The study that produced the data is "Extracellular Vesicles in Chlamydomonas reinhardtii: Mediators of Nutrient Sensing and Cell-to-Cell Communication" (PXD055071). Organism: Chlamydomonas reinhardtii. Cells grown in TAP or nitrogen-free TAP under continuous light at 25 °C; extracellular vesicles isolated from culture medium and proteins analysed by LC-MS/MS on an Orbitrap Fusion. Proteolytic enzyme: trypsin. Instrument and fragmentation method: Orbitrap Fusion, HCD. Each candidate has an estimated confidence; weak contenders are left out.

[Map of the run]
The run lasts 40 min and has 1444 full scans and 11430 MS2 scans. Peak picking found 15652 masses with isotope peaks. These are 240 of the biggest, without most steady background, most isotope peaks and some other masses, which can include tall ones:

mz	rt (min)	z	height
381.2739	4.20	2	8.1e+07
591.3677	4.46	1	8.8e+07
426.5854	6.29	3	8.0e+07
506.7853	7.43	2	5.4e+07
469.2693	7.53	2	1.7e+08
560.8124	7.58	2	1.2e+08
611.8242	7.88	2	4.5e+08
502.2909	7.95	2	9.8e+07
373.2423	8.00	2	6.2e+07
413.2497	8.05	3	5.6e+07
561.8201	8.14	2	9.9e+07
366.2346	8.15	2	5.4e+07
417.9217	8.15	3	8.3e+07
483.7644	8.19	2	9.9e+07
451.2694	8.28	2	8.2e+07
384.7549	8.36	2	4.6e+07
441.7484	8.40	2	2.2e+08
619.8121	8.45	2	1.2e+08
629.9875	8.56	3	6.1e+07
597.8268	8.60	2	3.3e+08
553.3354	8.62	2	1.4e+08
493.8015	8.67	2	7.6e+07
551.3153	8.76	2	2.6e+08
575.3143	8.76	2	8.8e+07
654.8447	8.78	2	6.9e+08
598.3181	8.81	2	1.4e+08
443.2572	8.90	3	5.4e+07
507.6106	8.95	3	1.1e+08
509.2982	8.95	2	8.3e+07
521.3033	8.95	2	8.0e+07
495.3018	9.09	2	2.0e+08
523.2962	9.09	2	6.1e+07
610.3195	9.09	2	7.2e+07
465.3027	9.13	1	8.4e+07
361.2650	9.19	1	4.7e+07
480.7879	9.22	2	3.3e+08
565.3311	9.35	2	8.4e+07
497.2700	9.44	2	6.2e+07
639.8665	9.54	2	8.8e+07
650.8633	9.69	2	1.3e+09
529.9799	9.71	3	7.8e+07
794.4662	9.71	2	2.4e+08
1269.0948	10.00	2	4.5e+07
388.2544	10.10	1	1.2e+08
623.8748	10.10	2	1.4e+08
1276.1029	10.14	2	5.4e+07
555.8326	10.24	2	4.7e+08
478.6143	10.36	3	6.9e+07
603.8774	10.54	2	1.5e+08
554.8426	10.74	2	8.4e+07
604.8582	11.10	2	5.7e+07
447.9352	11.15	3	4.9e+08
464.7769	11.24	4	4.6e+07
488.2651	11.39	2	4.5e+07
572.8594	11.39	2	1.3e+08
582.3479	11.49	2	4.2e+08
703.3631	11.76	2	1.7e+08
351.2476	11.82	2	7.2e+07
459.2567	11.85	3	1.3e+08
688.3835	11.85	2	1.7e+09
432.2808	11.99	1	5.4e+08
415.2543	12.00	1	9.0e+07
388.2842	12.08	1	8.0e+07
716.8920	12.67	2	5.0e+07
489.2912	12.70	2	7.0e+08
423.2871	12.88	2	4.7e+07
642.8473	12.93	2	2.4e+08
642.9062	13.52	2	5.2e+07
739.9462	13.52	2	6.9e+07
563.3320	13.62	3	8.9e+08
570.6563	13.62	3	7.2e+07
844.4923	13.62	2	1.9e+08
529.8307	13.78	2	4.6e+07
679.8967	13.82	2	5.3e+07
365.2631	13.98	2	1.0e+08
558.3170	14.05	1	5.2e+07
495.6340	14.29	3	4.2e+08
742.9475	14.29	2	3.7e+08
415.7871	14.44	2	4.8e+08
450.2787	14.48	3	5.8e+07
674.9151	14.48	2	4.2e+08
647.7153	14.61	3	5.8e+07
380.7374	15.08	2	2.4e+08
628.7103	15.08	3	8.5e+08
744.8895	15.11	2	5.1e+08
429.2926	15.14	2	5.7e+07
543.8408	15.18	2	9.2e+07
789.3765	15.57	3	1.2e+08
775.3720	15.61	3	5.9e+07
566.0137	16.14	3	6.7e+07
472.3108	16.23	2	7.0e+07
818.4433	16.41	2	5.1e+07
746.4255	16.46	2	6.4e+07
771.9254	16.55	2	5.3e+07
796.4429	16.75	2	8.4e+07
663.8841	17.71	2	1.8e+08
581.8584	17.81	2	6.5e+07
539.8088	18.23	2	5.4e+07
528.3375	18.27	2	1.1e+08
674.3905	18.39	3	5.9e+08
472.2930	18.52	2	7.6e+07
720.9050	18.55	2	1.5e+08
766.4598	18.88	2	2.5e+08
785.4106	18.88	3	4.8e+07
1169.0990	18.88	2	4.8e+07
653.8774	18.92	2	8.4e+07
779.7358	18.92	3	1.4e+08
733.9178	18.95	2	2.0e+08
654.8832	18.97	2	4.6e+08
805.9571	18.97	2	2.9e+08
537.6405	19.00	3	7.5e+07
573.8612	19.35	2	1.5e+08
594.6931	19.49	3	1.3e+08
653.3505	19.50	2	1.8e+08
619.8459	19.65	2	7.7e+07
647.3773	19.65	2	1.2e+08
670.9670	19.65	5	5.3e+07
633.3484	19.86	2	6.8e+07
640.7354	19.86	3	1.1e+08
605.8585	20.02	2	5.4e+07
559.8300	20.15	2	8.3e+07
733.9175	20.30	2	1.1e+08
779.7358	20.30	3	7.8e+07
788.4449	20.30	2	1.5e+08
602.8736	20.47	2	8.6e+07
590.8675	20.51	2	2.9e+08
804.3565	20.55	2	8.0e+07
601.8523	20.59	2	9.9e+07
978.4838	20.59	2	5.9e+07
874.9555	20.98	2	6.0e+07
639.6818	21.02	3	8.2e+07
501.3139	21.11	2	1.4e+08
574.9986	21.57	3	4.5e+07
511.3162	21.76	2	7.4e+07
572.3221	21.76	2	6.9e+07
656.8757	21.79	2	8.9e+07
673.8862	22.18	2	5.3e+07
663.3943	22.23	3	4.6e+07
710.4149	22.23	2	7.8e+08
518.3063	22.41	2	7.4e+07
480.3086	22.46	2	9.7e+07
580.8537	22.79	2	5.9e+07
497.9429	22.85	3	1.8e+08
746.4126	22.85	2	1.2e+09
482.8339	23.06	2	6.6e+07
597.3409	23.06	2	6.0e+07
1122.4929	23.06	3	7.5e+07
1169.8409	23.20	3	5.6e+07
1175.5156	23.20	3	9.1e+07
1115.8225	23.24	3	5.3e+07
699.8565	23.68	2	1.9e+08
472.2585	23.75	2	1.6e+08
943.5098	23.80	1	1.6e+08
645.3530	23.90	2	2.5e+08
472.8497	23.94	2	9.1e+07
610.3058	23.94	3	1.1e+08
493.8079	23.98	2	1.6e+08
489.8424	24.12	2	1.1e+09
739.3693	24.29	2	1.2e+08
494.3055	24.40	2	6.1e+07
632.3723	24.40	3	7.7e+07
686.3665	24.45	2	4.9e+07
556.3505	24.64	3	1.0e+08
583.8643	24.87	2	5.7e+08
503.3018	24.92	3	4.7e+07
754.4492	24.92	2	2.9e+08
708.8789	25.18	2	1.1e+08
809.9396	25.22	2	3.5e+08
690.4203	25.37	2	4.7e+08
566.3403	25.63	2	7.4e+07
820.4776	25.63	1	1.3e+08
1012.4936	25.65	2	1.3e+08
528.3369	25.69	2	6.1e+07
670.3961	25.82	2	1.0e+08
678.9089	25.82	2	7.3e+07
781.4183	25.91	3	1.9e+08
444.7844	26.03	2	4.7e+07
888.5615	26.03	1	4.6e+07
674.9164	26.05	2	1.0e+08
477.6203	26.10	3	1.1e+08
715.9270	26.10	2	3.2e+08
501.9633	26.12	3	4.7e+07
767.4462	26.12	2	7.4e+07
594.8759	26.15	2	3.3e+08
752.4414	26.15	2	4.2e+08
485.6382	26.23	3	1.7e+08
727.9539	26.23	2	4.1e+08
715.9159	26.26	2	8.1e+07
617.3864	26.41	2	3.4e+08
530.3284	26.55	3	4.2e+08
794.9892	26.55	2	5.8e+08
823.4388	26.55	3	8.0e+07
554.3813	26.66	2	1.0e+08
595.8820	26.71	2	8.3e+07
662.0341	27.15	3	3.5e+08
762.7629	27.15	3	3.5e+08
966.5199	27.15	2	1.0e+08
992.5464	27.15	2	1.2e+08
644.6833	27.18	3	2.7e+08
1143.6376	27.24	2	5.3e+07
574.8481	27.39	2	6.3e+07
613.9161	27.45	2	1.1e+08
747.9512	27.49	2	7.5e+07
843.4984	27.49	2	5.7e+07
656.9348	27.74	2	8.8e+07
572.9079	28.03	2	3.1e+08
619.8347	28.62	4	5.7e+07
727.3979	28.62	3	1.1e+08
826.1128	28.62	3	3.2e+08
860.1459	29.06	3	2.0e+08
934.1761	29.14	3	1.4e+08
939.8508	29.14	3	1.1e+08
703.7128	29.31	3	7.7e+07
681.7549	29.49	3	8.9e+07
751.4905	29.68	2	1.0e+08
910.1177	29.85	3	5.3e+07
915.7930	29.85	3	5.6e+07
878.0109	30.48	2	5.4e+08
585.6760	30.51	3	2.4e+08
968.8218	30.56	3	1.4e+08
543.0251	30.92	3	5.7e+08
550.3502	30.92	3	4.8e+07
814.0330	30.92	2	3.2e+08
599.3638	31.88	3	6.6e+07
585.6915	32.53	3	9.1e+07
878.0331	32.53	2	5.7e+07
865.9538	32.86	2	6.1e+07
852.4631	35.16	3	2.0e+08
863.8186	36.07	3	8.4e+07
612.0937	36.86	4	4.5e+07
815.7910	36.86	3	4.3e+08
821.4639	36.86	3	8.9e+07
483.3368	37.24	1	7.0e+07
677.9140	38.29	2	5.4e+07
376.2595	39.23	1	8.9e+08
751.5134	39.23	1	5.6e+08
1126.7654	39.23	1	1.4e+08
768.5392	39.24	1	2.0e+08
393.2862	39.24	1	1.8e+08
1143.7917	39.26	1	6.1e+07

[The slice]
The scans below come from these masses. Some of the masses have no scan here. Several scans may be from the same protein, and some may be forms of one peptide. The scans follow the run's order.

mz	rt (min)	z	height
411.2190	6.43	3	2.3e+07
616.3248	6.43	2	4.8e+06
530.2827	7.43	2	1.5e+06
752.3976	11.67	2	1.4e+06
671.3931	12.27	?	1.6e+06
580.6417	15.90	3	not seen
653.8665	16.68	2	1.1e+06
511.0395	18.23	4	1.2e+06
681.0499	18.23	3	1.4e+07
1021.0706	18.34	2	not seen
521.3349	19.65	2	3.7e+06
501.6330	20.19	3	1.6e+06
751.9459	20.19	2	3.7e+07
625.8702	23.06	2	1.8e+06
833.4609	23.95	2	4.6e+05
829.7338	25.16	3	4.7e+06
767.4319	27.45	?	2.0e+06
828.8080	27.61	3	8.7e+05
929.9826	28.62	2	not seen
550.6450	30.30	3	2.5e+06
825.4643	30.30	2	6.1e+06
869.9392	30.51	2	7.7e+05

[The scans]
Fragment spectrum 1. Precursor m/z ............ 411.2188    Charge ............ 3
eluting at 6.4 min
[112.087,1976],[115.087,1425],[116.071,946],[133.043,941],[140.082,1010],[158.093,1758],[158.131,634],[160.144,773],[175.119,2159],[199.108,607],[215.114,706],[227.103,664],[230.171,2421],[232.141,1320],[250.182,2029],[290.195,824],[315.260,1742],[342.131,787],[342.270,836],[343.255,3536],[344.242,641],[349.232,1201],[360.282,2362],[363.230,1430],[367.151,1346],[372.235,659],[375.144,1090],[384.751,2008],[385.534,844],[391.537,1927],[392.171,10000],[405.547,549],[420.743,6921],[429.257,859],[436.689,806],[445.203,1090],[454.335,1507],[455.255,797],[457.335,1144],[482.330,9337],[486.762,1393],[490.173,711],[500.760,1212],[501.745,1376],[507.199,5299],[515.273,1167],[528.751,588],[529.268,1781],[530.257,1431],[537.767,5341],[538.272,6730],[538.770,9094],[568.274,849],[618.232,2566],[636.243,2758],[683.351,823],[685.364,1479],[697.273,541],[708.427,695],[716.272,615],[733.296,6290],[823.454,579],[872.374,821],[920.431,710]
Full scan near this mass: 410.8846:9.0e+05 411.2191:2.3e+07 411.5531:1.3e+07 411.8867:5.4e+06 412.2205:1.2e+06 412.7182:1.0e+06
Sequence: [TMT6plex]-IRPEDC[Carbamidomethyl]GR 0.99
Protein: 1,3-beta-glucan synthase (CHLRE_13g574900v5, A0A2K3CZX6)
Peak assignments: 392.171 = y3; 482.330 = b2-NH3; 420.743 = b5++; 733.296 = y6; 507.199 = y4; 343.255 = b1; 636.243 = y5; 618.232 = y5-H2O; 230.171 = tag ion; 175.119 = y1; 250.182 = b2++; 112.087 = R-NH3 immonium; 529.268 = b7++; 158.093 = y1-NH3; 315.260 = a1; 363.230 = b4++; 367.151 = y6++; 232.141 = y2; 500.760 = b6++; 375.144 = y3-NH3; 445.203 = y7++; 133.043 = C(cam) immonium; 290.195 = b3-NH3++; 872.374 = y7-NH3; 436.689 = y7-NH3++; 342.131 = PED internal; 490.173 = y4-NH3; 215.114 = y2-NH3; 708.427 = b4-NH3; 227.103 = PE internal; 716.272 = y6-NH3; 199.108 = PE-CO internal; 823.454 = b5-NH3; 405.547 = parent-NH3+++

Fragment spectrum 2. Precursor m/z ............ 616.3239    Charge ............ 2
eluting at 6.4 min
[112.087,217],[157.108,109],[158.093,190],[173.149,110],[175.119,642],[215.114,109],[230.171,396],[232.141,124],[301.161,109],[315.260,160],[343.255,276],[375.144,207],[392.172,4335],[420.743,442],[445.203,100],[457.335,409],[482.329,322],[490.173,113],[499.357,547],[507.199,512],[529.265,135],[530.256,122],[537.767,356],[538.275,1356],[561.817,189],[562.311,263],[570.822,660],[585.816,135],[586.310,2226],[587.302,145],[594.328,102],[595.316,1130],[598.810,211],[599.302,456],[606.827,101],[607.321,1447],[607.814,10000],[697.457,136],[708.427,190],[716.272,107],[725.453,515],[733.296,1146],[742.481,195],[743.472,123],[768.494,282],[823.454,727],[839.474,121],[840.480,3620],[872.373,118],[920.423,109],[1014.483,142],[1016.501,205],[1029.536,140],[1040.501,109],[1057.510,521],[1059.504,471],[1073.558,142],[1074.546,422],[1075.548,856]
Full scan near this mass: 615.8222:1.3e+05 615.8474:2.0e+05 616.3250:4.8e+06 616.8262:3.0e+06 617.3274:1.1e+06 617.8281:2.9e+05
Same neutral mass as scan 1, at another charge and at about the same time. Recurring here: that scan's b5++, b7++, y1, y2, y3, y4, y6 and y7++.
Sequence: [TMT6plex]-IRPEDC[Carbamidomethyl]GR 0.99
Protein: 1,3-beta-glucan synthase (CHLRE_13g574900v5, A0A2K3CZX6)
Peak assignments: 607.814 = parent-NH3++; 392.172 = y3; 840.480 = b5; 607.321 = parent-H2O++; 733.296 = y6; 823.454 = b5-NH3; 175.119 = y1; 499.357 = b2; 725.453 = b4; 507.199 = y4; 420.743 = b5++; 230.171 = tag ion; 482.329 = b2-NH3; 343.255 = b1; 112.087 = R-NH3 immonium; 375.144 = y3-NH3; 708.427 = b4-NH3; 158.093 = y1-NH3; 315.260 = a1; 697.457 = a4; 529.265 = b7++; 232.141 = y2; 872.373 = y7-NH3; 490.173 = y4-NH3; 215.114 = y2-NH3; 1040.501 = b7-NH3; 157.108 = y1-H2O; 716.272 = y6-NH3; 445.203 = y7++

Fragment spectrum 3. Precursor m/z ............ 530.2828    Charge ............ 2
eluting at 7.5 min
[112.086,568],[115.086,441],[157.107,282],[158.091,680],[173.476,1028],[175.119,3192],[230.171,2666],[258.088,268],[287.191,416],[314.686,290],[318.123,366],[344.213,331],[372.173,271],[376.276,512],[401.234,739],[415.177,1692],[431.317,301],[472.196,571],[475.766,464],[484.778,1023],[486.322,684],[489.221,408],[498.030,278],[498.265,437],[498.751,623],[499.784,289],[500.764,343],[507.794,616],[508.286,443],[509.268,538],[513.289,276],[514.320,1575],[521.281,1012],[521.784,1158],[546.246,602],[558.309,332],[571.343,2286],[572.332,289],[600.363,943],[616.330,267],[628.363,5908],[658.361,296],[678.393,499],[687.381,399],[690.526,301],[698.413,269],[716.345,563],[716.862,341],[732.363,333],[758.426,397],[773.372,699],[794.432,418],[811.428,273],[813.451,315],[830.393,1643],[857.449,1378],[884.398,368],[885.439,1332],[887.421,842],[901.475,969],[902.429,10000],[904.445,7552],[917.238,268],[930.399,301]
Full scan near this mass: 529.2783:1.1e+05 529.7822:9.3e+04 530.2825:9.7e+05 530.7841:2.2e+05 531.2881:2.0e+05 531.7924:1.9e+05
Sequence: [TMT6plex]-GGGLGGPC[Carbamidomethyl]R 0.99
Protein: PPPDE domain-containing protein (CHLRE_16g662450v5, A0A2K3CTN3)
Peak assignments: 628.363 = b6; 175.119 = y1; 230.171 = tag ion; 571.343 = b5; 415.177 = y3-NH3; 514.320 = b4; 857.449 = a8; 885.439 = b8; 521.784 = parent-H2O++ 13C; 521.281 = parent-H2O++; 600.363 = a6; 401.234 = b3; 773.372 = y8; 486.322 = a4; 158.091 = y1-NH3; 546.246 = y5; 472.196 = y4-NH3; 112.086 = R-NH3 immonium; 716.345 = y7; 287.191 = b1; 489.221 = y4; 318.123 = y2-NH3; 344.213 = b2; 157.107 = y1-H2O

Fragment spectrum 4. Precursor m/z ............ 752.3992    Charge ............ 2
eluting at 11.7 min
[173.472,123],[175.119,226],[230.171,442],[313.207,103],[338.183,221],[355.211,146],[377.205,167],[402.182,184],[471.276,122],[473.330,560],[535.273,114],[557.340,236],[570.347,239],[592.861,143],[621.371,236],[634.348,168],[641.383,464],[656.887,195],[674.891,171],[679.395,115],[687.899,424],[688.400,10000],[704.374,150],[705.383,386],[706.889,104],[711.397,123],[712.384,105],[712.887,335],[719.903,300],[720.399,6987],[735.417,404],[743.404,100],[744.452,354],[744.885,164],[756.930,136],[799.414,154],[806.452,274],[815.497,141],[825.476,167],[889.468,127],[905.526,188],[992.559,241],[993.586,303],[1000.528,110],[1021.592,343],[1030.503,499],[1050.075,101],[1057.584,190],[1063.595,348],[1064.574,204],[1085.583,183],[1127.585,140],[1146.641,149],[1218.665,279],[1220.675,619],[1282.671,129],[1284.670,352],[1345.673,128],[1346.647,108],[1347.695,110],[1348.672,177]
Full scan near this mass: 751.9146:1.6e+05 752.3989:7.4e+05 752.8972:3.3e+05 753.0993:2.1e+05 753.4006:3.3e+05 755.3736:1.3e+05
Sequence: [TMT6plex]-M[Oxidation]ASVAPSPVPM[Oxidation]R 0.90
Protein: 1,3-beta-glucan synthase (CHLRE_13g574900v5, A0A2K3CZX6)
Peak assignments: 720.399 = parent-CH4SO++; 641.383 = b5-CH4SO; 230.171 = tag ion; 735.417 = y7-CH4SO; 705.383 = b5; 1063.595 = y11-CH4SO; 1021.592 = b9-CH4SO; 806.452 = y8-CH4SO; 992.559 = y10-CH4SO; 570.347 = b4-CH4SO; 175.119 = y1; 905.526 = y9-CH4SO; 402.182 = y3-NH3; 1085.583 = b9; 634.348 = b4; 377.205 = b1; 799.414 = y7; 355.211 = y3-CH4SO; 1127.585 = y11; 889.468 = b7; 471.276 = b3-CH4SO; 535.273 = b3; 743.404 = parent-H2O++

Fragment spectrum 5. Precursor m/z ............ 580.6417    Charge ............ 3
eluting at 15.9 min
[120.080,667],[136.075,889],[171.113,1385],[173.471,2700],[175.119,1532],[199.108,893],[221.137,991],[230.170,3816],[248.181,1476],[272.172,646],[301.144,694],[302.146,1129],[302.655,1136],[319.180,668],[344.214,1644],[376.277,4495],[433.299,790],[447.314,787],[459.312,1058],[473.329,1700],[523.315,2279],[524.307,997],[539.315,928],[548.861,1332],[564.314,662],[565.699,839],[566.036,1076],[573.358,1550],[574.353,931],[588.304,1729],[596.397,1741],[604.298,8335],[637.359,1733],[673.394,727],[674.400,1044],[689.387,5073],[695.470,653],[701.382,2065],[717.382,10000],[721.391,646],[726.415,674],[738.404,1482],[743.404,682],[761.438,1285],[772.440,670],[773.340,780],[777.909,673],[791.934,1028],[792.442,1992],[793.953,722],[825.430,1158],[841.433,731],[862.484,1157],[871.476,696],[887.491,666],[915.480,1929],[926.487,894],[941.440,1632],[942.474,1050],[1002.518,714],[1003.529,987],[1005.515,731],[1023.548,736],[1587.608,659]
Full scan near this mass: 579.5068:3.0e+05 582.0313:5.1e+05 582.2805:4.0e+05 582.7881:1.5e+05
Sequence: [TMT6plex]-GGPM[Dioxidation]LPTSTNM[Oxidation]K[TMT6plex] 0.90
Protein: 1,3-beta-glucan synthase (CHLRE_13g574900v5, A0A2K3CZX6)
Peak assignments: 717.382 = b5; 604.298 = b4; 689.387 = a5; 376.277 = y1; 230.170 = tag ion; 523.315 = y2; 915.480 = b7; 637.359 = y3; 344.214 = b2; 573.358 = y3-CH4SO; 738.404 = y4; 761.438 = y5-CH4SO; 825.430 = y5; 862.484 = y6-CH4SO; 459.312 = y2-CH4SO; 926.487 = y6; 1023.548 = y7; 1005.515 = y7-H2O; 1002.518 = b8; 319.180 = y3++; 887.491 = a7

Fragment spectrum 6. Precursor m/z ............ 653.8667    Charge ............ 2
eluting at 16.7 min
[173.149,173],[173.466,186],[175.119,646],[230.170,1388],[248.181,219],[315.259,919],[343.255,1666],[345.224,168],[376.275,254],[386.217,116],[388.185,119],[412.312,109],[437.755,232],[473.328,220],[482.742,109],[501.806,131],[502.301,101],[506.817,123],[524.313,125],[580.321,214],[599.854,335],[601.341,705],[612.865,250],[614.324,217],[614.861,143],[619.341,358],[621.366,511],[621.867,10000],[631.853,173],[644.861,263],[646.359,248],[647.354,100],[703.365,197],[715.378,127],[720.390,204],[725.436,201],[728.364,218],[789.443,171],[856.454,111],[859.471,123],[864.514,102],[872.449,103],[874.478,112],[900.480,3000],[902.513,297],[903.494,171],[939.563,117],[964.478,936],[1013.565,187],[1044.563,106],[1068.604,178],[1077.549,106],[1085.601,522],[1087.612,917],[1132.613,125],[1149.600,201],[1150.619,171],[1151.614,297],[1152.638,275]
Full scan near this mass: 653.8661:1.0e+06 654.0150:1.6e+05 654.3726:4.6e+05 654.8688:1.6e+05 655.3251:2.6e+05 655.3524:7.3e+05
Sequence: [TMT6plex]-LPM[Oxidation]TTITER 0.99
Protein: 1,3-beta-glucan synthase (CHLRE_13g574900v5, A0A2K3CZX6)
Peak assignments: 621.867 = parent-CH4SO++; 900.480 = y8-CH4SO; 343.255 = b1; 230.170 = tag ion; 964.478 = y8; 315.259 = a1; 175.119 = y1; 619.341 = y5; 644.861 = parent-H2O++; 720.390 = y6; 725.436 = b5-CH4SO; 703.365 = y6-NH3; 789.443 = b5; 1132.613 = b8; 388.185 = y3-NH3; 482.742 = y8++; 412.312 = a2

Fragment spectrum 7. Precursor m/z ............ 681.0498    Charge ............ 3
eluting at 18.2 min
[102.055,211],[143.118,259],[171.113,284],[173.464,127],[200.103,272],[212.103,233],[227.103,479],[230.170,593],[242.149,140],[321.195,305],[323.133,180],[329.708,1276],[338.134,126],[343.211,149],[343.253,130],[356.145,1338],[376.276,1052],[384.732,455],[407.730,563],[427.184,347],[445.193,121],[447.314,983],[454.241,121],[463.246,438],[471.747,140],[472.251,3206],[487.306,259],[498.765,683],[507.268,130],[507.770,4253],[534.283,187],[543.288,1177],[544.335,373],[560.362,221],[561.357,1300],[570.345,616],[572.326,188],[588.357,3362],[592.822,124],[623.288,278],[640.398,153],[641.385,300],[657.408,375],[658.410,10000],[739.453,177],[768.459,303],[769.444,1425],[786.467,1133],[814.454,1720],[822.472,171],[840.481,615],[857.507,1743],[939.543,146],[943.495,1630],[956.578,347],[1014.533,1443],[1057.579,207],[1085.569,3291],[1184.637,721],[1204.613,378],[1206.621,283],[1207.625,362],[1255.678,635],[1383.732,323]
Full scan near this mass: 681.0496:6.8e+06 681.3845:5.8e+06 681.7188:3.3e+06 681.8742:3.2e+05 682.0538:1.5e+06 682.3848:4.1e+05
Sequence: [TMT6plex]-LGSTPEEAAVAQPNAK[TMT6plex] 0.99
Protein: 1,3-beta-glucan synthase (CHLRE_13g574900v5, A0A2K3CZX6)
Peak assignments: 658.410 = y4; 588.357 = b4; 1085.569 = b9; 857.507 = y6; 814.454 = b6; 943.495 = b7; 1014.533 = b8; 769.444 = y5-NH3; 356.145 = PEE internal; 561.357 = y3; 329.708 = y4++; 786.467 = y5; 376.276 = y1; 447.314 = y2; 1184.637 = b10; 1255.678 = b11; 570.345 = b4-H2O; 840.481 = y6-NH3; 230.170 = tag ion; 227.103 = PE internal; 544.335 = y3-NH3; 956.578 = y7; 427.184 = PEEA internal; 1383.732 = b12; 321.195 = y4-NH3++; 641.385 = y4-NH3; 171.113 = AV internal; 200.103 = AQ internal; 487.306 = b3; 143.118 = AV-CO internal; 212.103 = PN internal; 560.362 = a4; 102.055 = E immonium; 1057.579 = a9; 640.398 = y4-H2O; 939.543 = y7-NH3; 242.149 = AAV internal; 343.253 = b1; 338.134 = PEE-H2O internal

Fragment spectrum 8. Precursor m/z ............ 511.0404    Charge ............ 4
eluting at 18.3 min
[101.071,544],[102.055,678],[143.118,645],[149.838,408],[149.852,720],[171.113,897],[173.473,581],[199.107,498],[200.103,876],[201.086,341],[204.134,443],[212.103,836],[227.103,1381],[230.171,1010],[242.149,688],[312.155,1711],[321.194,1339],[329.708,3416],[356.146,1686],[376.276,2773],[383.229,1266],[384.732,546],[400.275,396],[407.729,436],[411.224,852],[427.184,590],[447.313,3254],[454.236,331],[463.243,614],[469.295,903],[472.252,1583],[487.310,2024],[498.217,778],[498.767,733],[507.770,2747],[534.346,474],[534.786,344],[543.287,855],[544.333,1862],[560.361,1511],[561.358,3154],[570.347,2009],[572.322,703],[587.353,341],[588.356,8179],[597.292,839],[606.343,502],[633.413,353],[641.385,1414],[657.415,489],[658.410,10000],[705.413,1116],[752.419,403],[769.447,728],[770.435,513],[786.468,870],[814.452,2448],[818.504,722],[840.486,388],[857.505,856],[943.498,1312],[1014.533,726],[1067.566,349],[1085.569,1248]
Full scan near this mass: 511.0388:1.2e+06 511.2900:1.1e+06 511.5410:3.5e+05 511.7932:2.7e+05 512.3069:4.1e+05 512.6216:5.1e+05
Same neutral mass as scan 7, in a different charge state and at about the same time. Shared peaks include scan 7's b9, y1, y2, y3, y4, y4++, y5 and y6.
Sequence: [TMT6plex]-LGSTPEEAAVAQPNAK[TMT6plex] 0.99
Protein: 1,3-beta-glucan synthase (CHLRE_13g574900v5, A0A2K3CZX6)
Peak assignments: 658.410 = y4; 588.356 = b4; 329.708 = y4++; 447.313 = y2; 561.358 = y3; 376.276 = y1; 814.452 = b6; 487.310 = b3; 570.347 = b4-H2O; 544.333 = y3-NH3; 356.146 = PEE internal; 560.361 = a4; 641.385 = y4-NH3; 227.103 = PE internal; 321.194 = y4-NH3++; 943.498 = b7; 1085.569 = b9; 230.171 = tag ion; 469.295 = b3-H2O; 171.113 = AV internal; 200.103 = AQ internal; 786.468 = y5; 857.505 = y6; 411.224 = y14++++; 597.292 = PEEAAV internal; 212.103 = PN internal; 498.217 = PEEAA internal; 769.447 = y5-NH3; 1014.533 = b8; 242.149 = AAV internal; 102.055 = E immonium; 143.118 = AV-CO internal; 427.184 = PEEA internal; 101.071 = Q immonium; 199.107 = TP internal; 400.275 = b2; 840.486 = y6-NH3; 1067.566 = b9-H2O; 201.086 = EA internal

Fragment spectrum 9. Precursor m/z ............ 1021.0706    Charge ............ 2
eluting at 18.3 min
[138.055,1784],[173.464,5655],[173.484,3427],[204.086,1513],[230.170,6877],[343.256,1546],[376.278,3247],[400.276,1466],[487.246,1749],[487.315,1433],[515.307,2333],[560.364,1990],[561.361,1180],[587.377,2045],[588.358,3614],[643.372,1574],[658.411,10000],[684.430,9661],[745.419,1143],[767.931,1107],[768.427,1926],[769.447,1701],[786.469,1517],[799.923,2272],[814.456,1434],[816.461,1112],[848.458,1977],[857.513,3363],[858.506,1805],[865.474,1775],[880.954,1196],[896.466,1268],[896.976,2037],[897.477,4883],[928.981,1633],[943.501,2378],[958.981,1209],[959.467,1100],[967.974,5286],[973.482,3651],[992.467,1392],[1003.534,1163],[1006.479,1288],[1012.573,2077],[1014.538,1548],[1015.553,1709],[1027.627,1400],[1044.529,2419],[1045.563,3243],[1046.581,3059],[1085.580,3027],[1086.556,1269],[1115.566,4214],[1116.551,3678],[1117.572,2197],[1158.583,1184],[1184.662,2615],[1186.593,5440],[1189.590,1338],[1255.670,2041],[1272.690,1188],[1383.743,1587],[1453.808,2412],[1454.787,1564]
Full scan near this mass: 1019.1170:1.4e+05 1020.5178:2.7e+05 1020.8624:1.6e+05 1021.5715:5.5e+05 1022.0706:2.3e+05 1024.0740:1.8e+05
The same neutral mass as scan 7, at another charge and at about the same time. Recurring here: that scan's b10, b11, b12, y1, y3, y4, y5 and y6.
Sequence: [TMT6plex]-LGSTPEEAAVAQPNAK[TMT6plex] 0.99
Protein: 1,3-beta-glucan synthase (CHLRE_13g574900v5, A0A2K3CZX6)
Peak assignments: 658.411 = y4; 230.170 = tag ion; 588.358 = b4; 857.513 = y6; 376.278 = y1; 1085.580 = b9; 1184.662 = b10; 1453.808 = y12; 943.501 = b7; 1012.573 = parent-NH3++; 1255.670 = b11; 560.364 = a4; 769.447 = y5-NH3; 1383.743 = b12; 1014.538 = b8; 343.256 = b1; 786.469 = y5; 400.276 = b2; 814.456 = b6; 487.315 = b3; 1027.627 = y8; 561.361 = y3

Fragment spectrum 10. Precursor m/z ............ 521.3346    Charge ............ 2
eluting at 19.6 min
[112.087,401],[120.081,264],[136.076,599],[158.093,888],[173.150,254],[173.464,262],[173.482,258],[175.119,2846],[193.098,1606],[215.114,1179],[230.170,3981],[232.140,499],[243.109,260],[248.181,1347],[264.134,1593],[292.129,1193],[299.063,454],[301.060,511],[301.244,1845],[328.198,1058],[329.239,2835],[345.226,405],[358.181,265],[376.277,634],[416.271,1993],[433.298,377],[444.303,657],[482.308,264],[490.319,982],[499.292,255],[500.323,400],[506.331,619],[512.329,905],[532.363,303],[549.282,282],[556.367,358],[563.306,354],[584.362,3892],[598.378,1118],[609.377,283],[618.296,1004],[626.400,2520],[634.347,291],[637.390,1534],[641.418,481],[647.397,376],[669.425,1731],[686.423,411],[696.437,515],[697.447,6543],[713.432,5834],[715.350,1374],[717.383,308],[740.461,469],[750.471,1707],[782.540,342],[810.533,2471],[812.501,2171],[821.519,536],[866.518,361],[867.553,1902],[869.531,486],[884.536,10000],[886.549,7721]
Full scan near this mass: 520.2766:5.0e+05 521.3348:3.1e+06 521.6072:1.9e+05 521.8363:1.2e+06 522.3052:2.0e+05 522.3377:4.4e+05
Sequence: [TMT6plex]-VSPALLGR 0.90
Protein: PPPDE domain-containing protein (CHLRE_16g662450v5, A0A2K3CTN3)
Peak assignments: 697.447 = b5; 713.432 = y7; 230.170 = tag ion; 584.362 = b4; 175.119 = y1; 329.239 = b1; 626.400 = y6; 810.533 = b6; 416.271 = b2; 867.553 = b7; 301.244 = a1; 215.114 = y2-NH3; 328.198 = y3-NH3; 512.329 = parent-H2O++; 158.093 = y1-NH3; 232.140 = y2; 345.226 = y3; 112.087 = R-NH3 immonium; 556.367 = a4; 782.540 = a6; 609.377 = y6-NH3

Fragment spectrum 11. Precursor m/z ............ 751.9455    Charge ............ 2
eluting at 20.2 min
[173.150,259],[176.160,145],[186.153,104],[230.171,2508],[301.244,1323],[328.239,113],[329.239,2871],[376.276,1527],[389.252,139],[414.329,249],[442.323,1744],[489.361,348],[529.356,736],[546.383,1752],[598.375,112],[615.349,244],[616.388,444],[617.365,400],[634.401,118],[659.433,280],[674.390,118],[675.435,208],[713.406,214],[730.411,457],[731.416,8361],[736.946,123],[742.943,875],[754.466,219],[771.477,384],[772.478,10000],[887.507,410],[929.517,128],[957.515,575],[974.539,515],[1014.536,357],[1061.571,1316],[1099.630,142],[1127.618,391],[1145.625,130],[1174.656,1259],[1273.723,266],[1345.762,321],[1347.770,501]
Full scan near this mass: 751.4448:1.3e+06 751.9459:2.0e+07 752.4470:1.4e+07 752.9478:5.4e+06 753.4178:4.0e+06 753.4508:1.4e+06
Sequence: [TMT6plex]-VISSDPEGLK[TMT6plex] 0.99
Protein: 1,3-beta-glucan synthase (CHLRE_13g574900v5, A0A2K3CZX6)
Peak assignments: 772.478 = y5; 731.416 = b5; 329.239 = b1; 230.171 = tag ion; 546.383 = y3; 442.323 = b2; 376.276 = y1; 301.244 = a1; 1061.571 = y8; 1174.656 = y9; 742.943 = parent-H2O++; 529.356 = b3; 957.515 = b7; 974.539 = y7; 616.388 = b4; 887.507 = y6; 1127.618 = b9; 1014.536 = b8; 489.361 = y2; 414.329 = a2; 754.466 = y5-H2O; 713.406 = b5-H2O; 1099.630 = a9; 929.517 = a7; 598.375 = b4-H2O

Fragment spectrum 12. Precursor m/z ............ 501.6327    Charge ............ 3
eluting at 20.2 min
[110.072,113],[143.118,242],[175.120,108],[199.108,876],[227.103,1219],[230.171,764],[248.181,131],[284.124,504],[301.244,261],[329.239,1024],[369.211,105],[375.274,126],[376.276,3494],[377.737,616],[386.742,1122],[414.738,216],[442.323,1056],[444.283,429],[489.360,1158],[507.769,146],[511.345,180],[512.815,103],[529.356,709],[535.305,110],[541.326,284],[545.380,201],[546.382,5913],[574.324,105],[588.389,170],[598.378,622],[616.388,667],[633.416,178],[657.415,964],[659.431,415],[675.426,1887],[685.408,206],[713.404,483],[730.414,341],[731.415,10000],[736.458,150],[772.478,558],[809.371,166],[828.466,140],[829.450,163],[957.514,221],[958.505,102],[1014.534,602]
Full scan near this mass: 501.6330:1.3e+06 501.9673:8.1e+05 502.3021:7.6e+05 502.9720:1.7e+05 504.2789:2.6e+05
The same neutral mass as scan 11, in a different charge state and at about the same time. Recurring here: that scan's b4, b5, b7, b8, y1, y2, y3 and y5.
Sequence: [TMT6plex]-VISSDPEGLK[TMT6plex] 0.99
Protein: 1,3-beta-glucan synthase (CHLRE_13g574900v5, A0A2K3CZX6)
Peak assignments: 731.415 = b5; 546.382 = y3; 376.276 = y1; 675.426 = y4; 227.103 = PE internal; 489.360 = y2; 386.742 = y5++; 442.323 = b2; 329.239 = b1; 657.415 = y4-H2O; 199.108 = PE-CO internal; 230.171 = tag ion; 529.356 = b3; 616.388 = b4; 598.378 = b4-H2O; 377.737 = y5-H2O++; 1014.534 = b8; 772.478 = y5; 284.124 = PEG internal; 713.404 = b5-H2O; 301.244 = a1; 957.514 = b7; 511.345 = b3-H2O; 588.389 = a4; 828.466 = b6

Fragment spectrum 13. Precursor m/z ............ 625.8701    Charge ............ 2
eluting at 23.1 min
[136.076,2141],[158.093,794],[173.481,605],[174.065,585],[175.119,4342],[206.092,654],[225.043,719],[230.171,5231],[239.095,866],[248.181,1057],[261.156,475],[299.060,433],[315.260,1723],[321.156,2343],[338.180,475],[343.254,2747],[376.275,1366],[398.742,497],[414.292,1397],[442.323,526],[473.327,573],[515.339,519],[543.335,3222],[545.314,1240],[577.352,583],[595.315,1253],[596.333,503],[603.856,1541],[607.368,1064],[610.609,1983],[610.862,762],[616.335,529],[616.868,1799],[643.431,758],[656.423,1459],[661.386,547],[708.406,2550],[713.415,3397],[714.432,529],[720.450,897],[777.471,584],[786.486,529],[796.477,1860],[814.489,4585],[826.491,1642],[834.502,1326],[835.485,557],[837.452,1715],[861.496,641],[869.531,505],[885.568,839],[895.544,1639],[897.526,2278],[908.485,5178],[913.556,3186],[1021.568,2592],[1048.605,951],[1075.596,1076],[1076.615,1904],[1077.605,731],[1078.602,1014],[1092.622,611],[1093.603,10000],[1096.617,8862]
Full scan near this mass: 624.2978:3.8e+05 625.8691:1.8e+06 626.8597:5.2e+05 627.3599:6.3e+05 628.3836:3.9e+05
Sequence: [TMT6plex]-LAELGTVYR 0.99
Protein: threonine--tRNA ligase (CHLRE_10g421600v5, A0A2K3D985)
Peak assignments: 230.171 = tag ion; 908.485 = y8; 814.489 = b6; 175.119 = y1; 543.335 = b3; 913.556 = b7; 343.254 = b1; 708.406 = y6; 321.156 = y2-NH3; 136.076 = Y immonium; 1076.615 = b8; 796.477 = b6-H2O; 616.868 = parent-H2O++; 315.260 = a1; 837.452 = y7; 895.544 = b7-H2O; 656.423 = b4; 414.292 = b2; 595.315 = y5; 158.093 = y1-NH3; 515.339 = a3; 338.180 = y2

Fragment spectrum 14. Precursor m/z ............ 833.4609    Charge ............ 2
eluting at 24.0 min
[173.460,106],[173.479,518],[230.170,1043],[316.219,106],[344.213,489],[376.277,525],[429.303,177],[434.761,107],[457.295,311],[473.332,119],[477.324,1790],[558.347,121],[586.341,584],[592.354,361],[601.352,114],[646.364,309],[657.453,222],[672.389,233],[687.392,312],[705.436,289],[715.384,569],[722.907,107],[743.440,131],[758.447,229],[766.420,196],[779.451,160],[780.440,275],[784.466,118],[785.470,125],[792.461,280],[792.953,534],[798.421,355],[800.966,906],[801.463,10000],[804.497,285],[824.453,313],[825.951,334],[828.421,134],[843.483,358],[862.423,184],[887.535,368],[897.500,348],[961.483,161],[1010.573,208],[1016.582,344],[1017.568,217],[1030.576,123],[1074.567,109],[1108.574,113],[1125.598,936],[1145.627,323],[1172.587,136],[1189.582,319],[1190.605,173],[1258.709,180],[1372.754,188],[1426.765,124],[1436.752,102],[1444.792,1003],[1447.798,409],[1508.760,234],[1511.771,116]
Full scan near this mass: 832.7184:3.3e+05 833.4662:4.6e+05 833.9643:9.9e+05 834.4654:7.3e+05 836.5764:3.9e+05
Sequence: [TMT6plex]-NLEEM[Oxidation]VLDTK[TMT6plex] 0.99
Protein: Large ribosomal subunit protein uL1 (RPL10A, Q9SW75)
Peak assignments: 801.463 = parent-CH4SO++; 477.324 = y2; 230.170 = tag ion; 1125.598 = b8-CH4SO; 586.341 = b3; 715.384 = b4; 376.277 = y1; 344.213 = b1; 887.535 = y6-CH4SO; 592.354 = y3; 798.421 = b5-CH4SO; 1016.582 = y7-CH4SO; 1145.627 = y8-CH4SO; 1189.582 = b8; 824.453 = parent-H2O++; 687.392 = a4; 457.295 = b2; 705.436 = y4; 804.497 = y5; 1010.573 = b7-CH4SO; 862.423 = b5; 1258.709 = y9-CH4SO; 429.303 = a2; 961.483 = b6; 1172.587 = b8-NH3; 558.347 = a3; 1074.567 = b7; 316.219 = a1

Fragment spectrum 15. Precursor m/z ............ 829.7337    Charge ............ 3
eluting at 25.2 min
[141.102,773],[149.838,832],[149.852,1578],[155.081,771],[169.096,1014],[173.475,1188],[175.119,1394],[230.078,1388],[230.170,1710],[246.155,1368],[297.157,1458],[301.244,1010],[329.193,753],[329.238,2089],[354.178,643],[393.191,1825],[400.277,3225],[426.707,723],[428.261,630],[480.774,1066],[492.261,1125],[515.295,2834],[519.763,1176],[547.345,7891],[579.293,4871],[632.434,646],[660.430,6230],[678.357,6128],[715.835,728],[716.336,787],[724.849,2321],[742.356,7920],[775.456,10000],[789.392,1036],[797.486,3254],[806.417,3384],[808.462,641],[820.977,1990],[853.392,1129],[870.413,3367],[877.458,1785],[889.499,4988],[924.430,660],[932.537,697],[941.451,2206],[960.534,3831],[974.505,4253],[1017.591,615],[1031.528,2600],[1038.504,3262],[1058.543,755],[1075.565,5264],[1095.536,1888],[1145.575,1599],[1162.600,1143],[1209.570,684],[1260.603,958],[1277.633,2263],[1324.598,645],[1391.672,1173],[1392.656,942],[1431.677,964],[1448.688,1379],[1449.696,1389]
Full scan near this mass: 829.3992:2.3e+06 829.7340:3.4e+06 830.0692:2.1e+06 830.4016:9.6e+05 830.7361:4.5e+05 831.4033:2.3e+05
Sequence: [TMT6plex]-VAFLDNADSDNGPAQYSVM[Oxidation]AR selected as M+1 0.99
Protein: 1,3-beta-glucan synthase (CHLRE_13g574900v5, A0A2K3CZX6)
Peak assignments: 775.456 = b5; 742.356 = y6; 547.345 = b3; 660.430 = b4; 678.357 = y6-CH4SO; 1075.565 = b8; 889.499 = b6; 579.293 = y5; 974.505 = y9-CH4SO; 960.534 = b7; 806.417 = y7-CH4SO; 870.413 = y7; 1038.504 = y9; 400.277 = b2; 515.295 = y5-CH4SO; 1031.528 = y10-CH4SO; 1277.633 = b10; 941.451 = y8; 329.238 = b1; 1095.536 = y10; 393.191 = y3; 877.458 = y8-CH4SO; 230.170 = tag ion; 1145.575 = b9-NH3; 297.157 = PAQ internal; 175.119 = y1; 1449.696 = b12 13C; 230.078 = DN internal; 1448.688 = b12; 246.155 = y2; 1391.672 = b11; 1162.600 = b9; 853.392 = y7-NH3; 492.261 = y4; 169.096 = PA internal; 301.244 = a1; 1260.603 = b10-NH3; 141.102 = PA-CO internal; 155.081 = GP internal; 1058.543 = b8-NH3; 329.193 = y3-CH4SO; 426.707 = y7-H2O++; 932.537 = a7; 1209.570 = y11; 924.430 = y8-NH3; 632.434 = a4; 1324.598 = y12; 354.178 = GPAQ internal; 428.261 = y4-CH4SO

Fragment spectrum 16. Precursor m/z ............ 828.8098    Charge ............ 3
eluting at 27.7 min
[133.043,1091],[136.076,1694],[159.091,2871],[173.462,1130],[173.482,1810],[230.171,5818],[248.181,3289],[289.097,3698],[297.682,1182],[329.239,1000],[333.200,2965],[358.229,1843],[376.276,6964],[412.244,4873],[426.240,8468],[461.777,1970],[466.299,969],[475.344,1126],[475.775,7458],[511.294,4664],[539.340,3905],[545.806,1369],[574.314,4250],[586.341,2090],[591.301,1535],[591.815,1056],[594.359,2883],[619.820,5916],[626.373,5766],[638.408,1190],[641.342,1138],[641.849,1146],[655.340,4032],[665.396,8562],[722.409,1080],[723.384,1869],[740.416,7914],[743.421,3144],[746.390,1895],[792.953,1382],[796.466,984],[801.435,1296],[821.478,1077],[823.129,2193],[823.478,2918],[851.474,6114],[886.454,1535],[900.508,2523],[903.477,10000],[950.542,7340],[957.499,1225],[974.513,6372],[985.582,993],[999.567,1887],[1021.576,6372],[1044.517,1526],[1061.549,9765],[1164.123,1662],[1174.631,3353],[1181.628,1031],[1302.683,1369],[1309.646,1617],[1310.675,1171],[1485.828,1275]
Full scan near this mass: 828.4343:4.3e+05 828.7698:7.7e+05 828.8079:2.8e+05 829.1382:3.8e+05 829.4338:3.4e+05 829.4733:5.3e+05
Sequence: LVAPAAAAPSTAAPK[TMT6plex]SNFDVK[TMT6plex] 0.25
Protein: 1,3-beta-glucan synthase (CHLRE_13g574900v5, A0A2K3CZX6), if the peptide is right
Peak assignments: 665.396 = b8; 426.240 = y5++; 950.542 = b11; 376.276 = y1; 1021.576 = b12; 851.474 = y5; 230.171 = tag ion; 594.359 = b7; 823.129 = parent-NH3+++; 475.344 = y2

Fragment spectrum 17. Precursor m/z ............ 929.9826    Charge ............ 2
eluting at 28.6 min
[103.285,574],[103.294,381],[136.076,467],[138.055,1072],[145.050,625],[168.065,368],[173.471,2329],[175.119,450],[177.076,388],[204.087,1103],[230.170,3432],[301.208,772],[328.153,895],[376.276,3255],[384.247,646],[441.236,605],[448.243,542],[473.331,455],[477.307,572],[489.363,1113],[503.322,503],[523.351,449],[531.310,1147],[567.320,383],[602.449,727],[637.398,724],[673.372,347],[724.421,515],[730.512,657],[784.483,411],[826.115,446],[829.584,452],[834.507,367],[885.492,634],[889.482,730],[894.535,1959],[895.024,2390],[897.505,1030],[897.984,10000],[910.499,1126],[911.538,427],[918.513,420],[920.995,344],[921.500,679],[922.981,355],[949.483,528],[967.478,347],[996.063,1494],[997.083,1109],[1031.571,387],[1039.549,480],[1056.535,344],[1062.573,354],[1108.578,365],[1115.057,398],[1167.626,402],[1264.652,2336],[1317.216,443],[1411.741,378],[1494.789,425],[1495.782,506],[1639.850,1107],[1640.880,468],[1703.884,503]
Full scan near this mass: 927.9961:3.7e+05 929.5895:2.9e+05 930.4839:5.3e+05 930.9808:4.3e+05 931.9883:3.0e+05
Sequence: [TMT6plex]-AM[Oxidation]FPQEWSNFK[TMT6plex] 0.99
Protein: 1,3-beta-glucan synthase (CHLRE_13g574900v5, A0A2K3CZX6)
Peak assignments: 897.984 = parent-CH4SO++; 230.170 = tag ion; 376.276 = y1; 1264.652 = y8; 910.499 = y5; 301.208 = b1; 637.398 = y3; 921.500 = parent-H2O++ 13C; 384.247 = b2-CH4SO; 448.243 = b2; 949.483 = b6; 724.421 = y4; 1039.549 = y6; 523.351 = y2; 567.320 = a3; 1411.741 = y9; 920.995 = parent-H2O++

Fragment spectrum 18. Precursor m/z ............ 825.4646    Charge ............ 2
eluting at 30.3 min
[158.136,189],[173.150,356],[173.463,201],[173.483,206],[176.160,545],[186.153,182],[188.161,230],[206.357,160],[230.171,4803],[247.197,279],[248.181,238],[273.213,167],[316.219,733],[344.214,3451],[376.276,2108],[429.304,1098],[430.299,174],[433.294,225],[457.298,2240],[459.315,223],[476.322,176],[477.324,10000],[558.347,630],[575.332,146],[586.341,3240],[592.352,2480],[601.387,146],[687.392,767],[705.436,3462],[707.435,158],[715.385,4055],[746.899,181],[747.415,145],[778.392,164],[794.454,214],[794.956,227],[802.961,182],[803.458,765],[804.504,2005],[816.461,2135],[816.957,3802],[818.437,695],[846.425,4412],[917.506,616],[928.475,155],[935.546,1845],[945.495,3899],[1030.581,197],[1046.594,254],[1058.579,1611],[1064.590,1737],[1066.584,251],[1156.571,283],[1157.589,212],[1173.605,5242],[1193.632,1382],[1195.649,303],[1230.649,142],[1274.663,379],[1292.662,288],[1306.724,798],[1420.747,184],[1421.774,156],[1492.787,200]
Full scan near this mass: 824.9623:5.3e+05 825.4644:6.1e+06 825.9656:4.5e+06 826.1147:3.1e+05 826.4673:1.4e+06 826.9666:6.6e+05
Relative to scan 14, the neutral mass is about 15.99 Da lighter. Recurring here: scan 14's b2, b3, b4, y1, y2, y3, y4 and y5. Shifted by that mass: scan 14's b5 to 846.425, b6 to 945.495, b7 to 1058.579, b8 to 1173.605.
Sequence: [TMT6plex]-NLEEMVLDTK[TMT6plex] 0.99
Protein: Large ribosomal subunit protein uL1 (RPL10A, Q9SW75)
Peak assignments: 477.324 = y2; 1173.605 = b8; 230.171 = tag ion; 846.425 = b5; 715.385 = b4; 945.495 = b6; 816.957 = parent-NH3++; 705.436 = y4; 344.214 = b1; 586.341 = b3; 592.352 = y3; 457.298 = b2; 816.461 = parent-H2O++; 376.276 = y1; 804.504 = y5; 935.546 = y6; 1064.590 = y7; 1058.579 = b7; 1193.632 = y8; 429.304 = a2; 1306.724 = y9; 687.392 = a4; 316.219 = a1; 558.347 = a3; 1274.663 = b9; 1156.571 = b8-NH3; 459.315 = y2-H2O; 1030.581 = a7; 928.475 = b6-NH3

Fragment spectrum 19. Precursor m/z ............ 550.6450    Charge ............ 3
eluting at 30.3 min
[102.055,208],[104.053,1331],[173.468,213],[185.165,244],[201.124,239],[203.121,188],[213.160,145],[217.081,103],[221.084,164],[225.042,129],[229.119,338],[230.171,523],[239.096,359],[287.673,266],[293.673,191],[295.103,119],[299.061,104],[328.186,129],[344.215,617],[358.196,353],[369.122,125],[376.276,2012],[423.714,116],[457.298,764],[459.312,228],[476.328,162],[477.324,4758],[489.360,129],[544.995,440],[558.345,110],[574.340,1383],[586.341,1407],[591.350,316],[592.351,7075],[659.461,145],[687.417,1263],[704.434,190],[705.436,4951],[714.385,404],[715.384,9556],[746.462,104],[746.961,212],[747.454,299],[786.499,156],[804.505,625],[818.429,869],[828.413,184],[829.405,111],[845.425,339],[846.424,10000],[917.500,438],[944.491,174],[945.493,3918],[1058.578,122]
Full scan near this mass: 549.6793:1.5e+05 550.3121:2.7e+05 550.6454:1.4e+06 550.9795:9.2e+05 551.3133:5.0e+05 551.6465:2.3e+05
The same neutral mass as scan 18, at another charge and at about the same time. Recurring here: scan 18's b5, b6, b7, y1, y2, y3, y4 and y5.
Sequence: [TMT6plex]-NLEEMVLDTK[TMT6plex] 0.99
Protein: Large ribosomal subunit protein uL1 (RPL10A, Q9SW75)
Peak assignments: 846.424 = b5; 715.384 = b4; 592.351 = y3; 705.436 = y4; 477.324 = y2; 945.493 = b6; 376.276 = y1; 586.341 = b3; 574.340 = y3-H2O; 104.053 = M immonium; 818.429 = a5; 457.298 = b2; 804.505 = y5; 344.215 = b1; 230.171 = tag ion; 917.500 = a6; 229.119 = LD internal; 287.673 = y3-H2O++; 185.165 = VL-CO internal; 201.124 = LD-CO internal; 459.312 = y2-H2O; 102.055 = E immonium; 828.413 = b5-H2O; 786.499 = y5-H2O; 213.160 = VL internal; 328.186 = VLD internal; 1058.578 = b7; 829.405 = b5-NH3; 558.345 = a3; 217.081 = DT internal

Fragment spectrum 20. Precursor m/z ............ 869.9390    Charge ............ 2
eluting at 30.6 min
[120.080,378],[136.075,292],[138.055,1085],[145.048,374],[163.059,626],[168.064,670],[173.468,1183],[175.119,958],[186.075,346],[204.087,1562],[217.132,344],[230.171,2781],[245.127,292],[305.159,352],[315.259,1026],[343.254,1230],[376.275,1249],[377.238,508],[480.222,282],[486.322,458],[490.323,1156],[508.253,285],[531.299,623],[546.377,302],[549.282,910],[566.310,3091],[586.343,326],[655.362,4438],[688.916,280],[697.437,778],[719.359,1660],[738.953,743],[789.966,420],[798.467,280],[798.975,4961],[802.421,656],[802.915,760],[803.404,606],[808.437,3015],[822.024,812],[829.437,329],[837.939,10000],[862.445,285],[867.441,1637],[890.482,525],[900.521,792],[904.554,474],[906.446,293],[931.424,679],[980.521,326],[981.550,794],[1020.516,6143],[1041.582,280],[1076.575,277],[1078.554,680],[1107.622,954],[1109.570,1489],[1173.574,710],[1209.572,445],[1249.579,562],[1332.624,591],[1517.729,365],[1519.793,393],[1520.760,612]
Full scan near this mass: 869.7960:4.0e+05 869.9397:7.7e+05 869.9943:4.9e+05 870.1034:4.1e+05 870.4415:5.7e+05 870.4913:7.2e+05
Sequence: [TMT6plex]-LM[Oxidation]NDPDLEPFFR 0.98
Protein: Truncated hemoglobin 4 (THB4, R9RY64)
Peak assignments: 837.939 = parent-CH4SO++; 1020.516 = y8; 655.362 = b4-CH4SO; 566.310 = y4; 808.437 = y6; 230.171 = tag ion; 719.359 = b4; 867.441 = b6-CH4SO; 1109.570 = b8-CH4SO; 343.254 = b1; 315.259 = a1; 175.119 = y1; 549.282 = y4-NH3; 1173.574 = b8; 931.424 = b6; 1332.624 = y11-CH4SO; 1249.579 = y10; 120.080 = F immonium; 305.159 = y2-NH3; 980.521 = b7-CH4SO; 906.446 = y7-NH3

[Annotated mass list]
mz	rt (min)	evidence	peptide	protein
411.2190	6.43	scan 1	[TMT6plex]-IRPEDC[Carbamidomethyl]GR	1,3-beta-glucan synthase (A0A2K3CZX6)
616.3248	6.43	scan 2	[TMT6plex]-IRPEDC[Carbamidomethyl]GR	1,3-beta-glucan synthase (A0A2K3CZX6)
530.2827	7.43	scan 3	[TMT6plex]-GGGLGGPC[Carbamidomethyl]R	PPPDE domain-containing protein (A0A2K3CTN3)
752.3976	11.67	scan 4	[TMT6plex]-M[Oxidation]ASVAPSPVPM[Oxidation]R	1,3-beta-glucan synthase (A0A2K3CZX6)
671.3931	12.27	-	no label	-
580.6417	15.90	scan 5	[TMT6plex]-GGPM[Dioxidation]LPTSTNM[Oxidation]K[TMT6plex]	1,3-beta-glucan synthase (A0A2K3CZX6)
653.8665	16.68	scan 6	[TMT6plex]-LPM[Oxidation]TTITER	1,3-beta-glucan synthase (A0A2K3CZX6)
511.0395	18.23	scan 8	[TMT6plex]-LGSTPEEAAVAQPNAK[TMT6plex]	1,3-beta-glucan synthase (A0A2K3CZX6)
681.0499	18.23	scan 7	[TMT6plex]-LGSTPEEAAVAQPNAK[TMT6plex]	1,3-beta-glucan synthase (A0A2K3CZX6)
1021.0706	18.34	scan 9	[TMT6plex]-LGSTPEEAAVAQPNAK[TMT6plex]	1,3-beta-glucan synthase (A0A2K3CZX6)
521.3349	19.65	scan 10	[TMT6plex]-VSPALLGR	PPPDE domain-containing protein (A0A2K3CTN3)
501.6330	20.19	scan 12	[TMT6plex]-VISSDPEGLK[TMT6plex]	1,3-beta-glucan synthase (A0A2K3CZX6)
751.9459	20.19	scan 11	[TMT6plex]-VISSDPEGLK[TMT6plex]	1,3-beta-glucan synthase (A0A2K3CZX6)
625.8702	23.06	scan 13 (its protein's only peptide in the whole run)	[TMT6plex]-LAELGTVYR	threonine--tRNA ligase (A0A2K3D985) (rests on one peptide)
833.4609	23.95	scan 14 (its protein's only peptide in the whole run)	[TMT6plex]-NLEEM[Oxidation]VLDTK[TMT6plex]	RPL10A (rests on one peptide)
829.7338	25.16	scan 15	[TMT6plex]-VAFLDNADSDNGPAQYSVM[Oxidation]AR selected as M+1	1,3-beta-glucan synthase (A0A2K3CZX6)
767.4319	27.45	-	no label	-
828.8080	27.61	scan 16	LVAPAAAAPSTAAPK[TMT6plex]SNFDVK[TMT6plex] (only a guess)	1,3-beta-glucan synthase (A0A2K3CZX6), if the peptide is right
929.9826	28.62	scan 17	[TMT6plex]-AM[Oxidation]FPQEWSNFK[TMT6plex]	1,3-beta-glucan synthase (A0A2K3CZX6)
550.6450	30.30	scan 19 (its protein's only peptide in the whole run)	[TMT6plex]-NLEEMVLDTK[TMT6plex]	RPL10A (rests on one peptide)
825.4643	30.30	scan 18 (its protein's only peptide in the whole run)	[TMT6plex]-NLEEMVLDTK[TMT6plex]	RPL10A (rests on one peptide)
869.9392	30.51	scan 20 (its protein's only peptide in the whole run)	[TMT6plex]-LM[Oxidation]NDPDLEPFFR	THB4 (rests on one peptide)

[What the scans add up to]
- Scans 1, 2, 4, 5, 6, 7, 8, 9, 11, 12, 15 and 17: 8 peptides of 1,3-beta-glucan synthase (CHLRE_13g574900v5, A0A2K3CZX6). These scans cover residues 114-129, 464-471, 1089-1100, 1116-1124, 1568-1579, 2535-2544, 2665-2675 and 2803-2823 of its 3592 residues. Scan 16 may belong here too.
- Scans 3 and 10: 2 peptides of PPPDE domain-containing protein (CHLRE_16g662450v5, A0A2K3CTN3). These scans cover residues 28-35 and 348-356 of its 803 residues.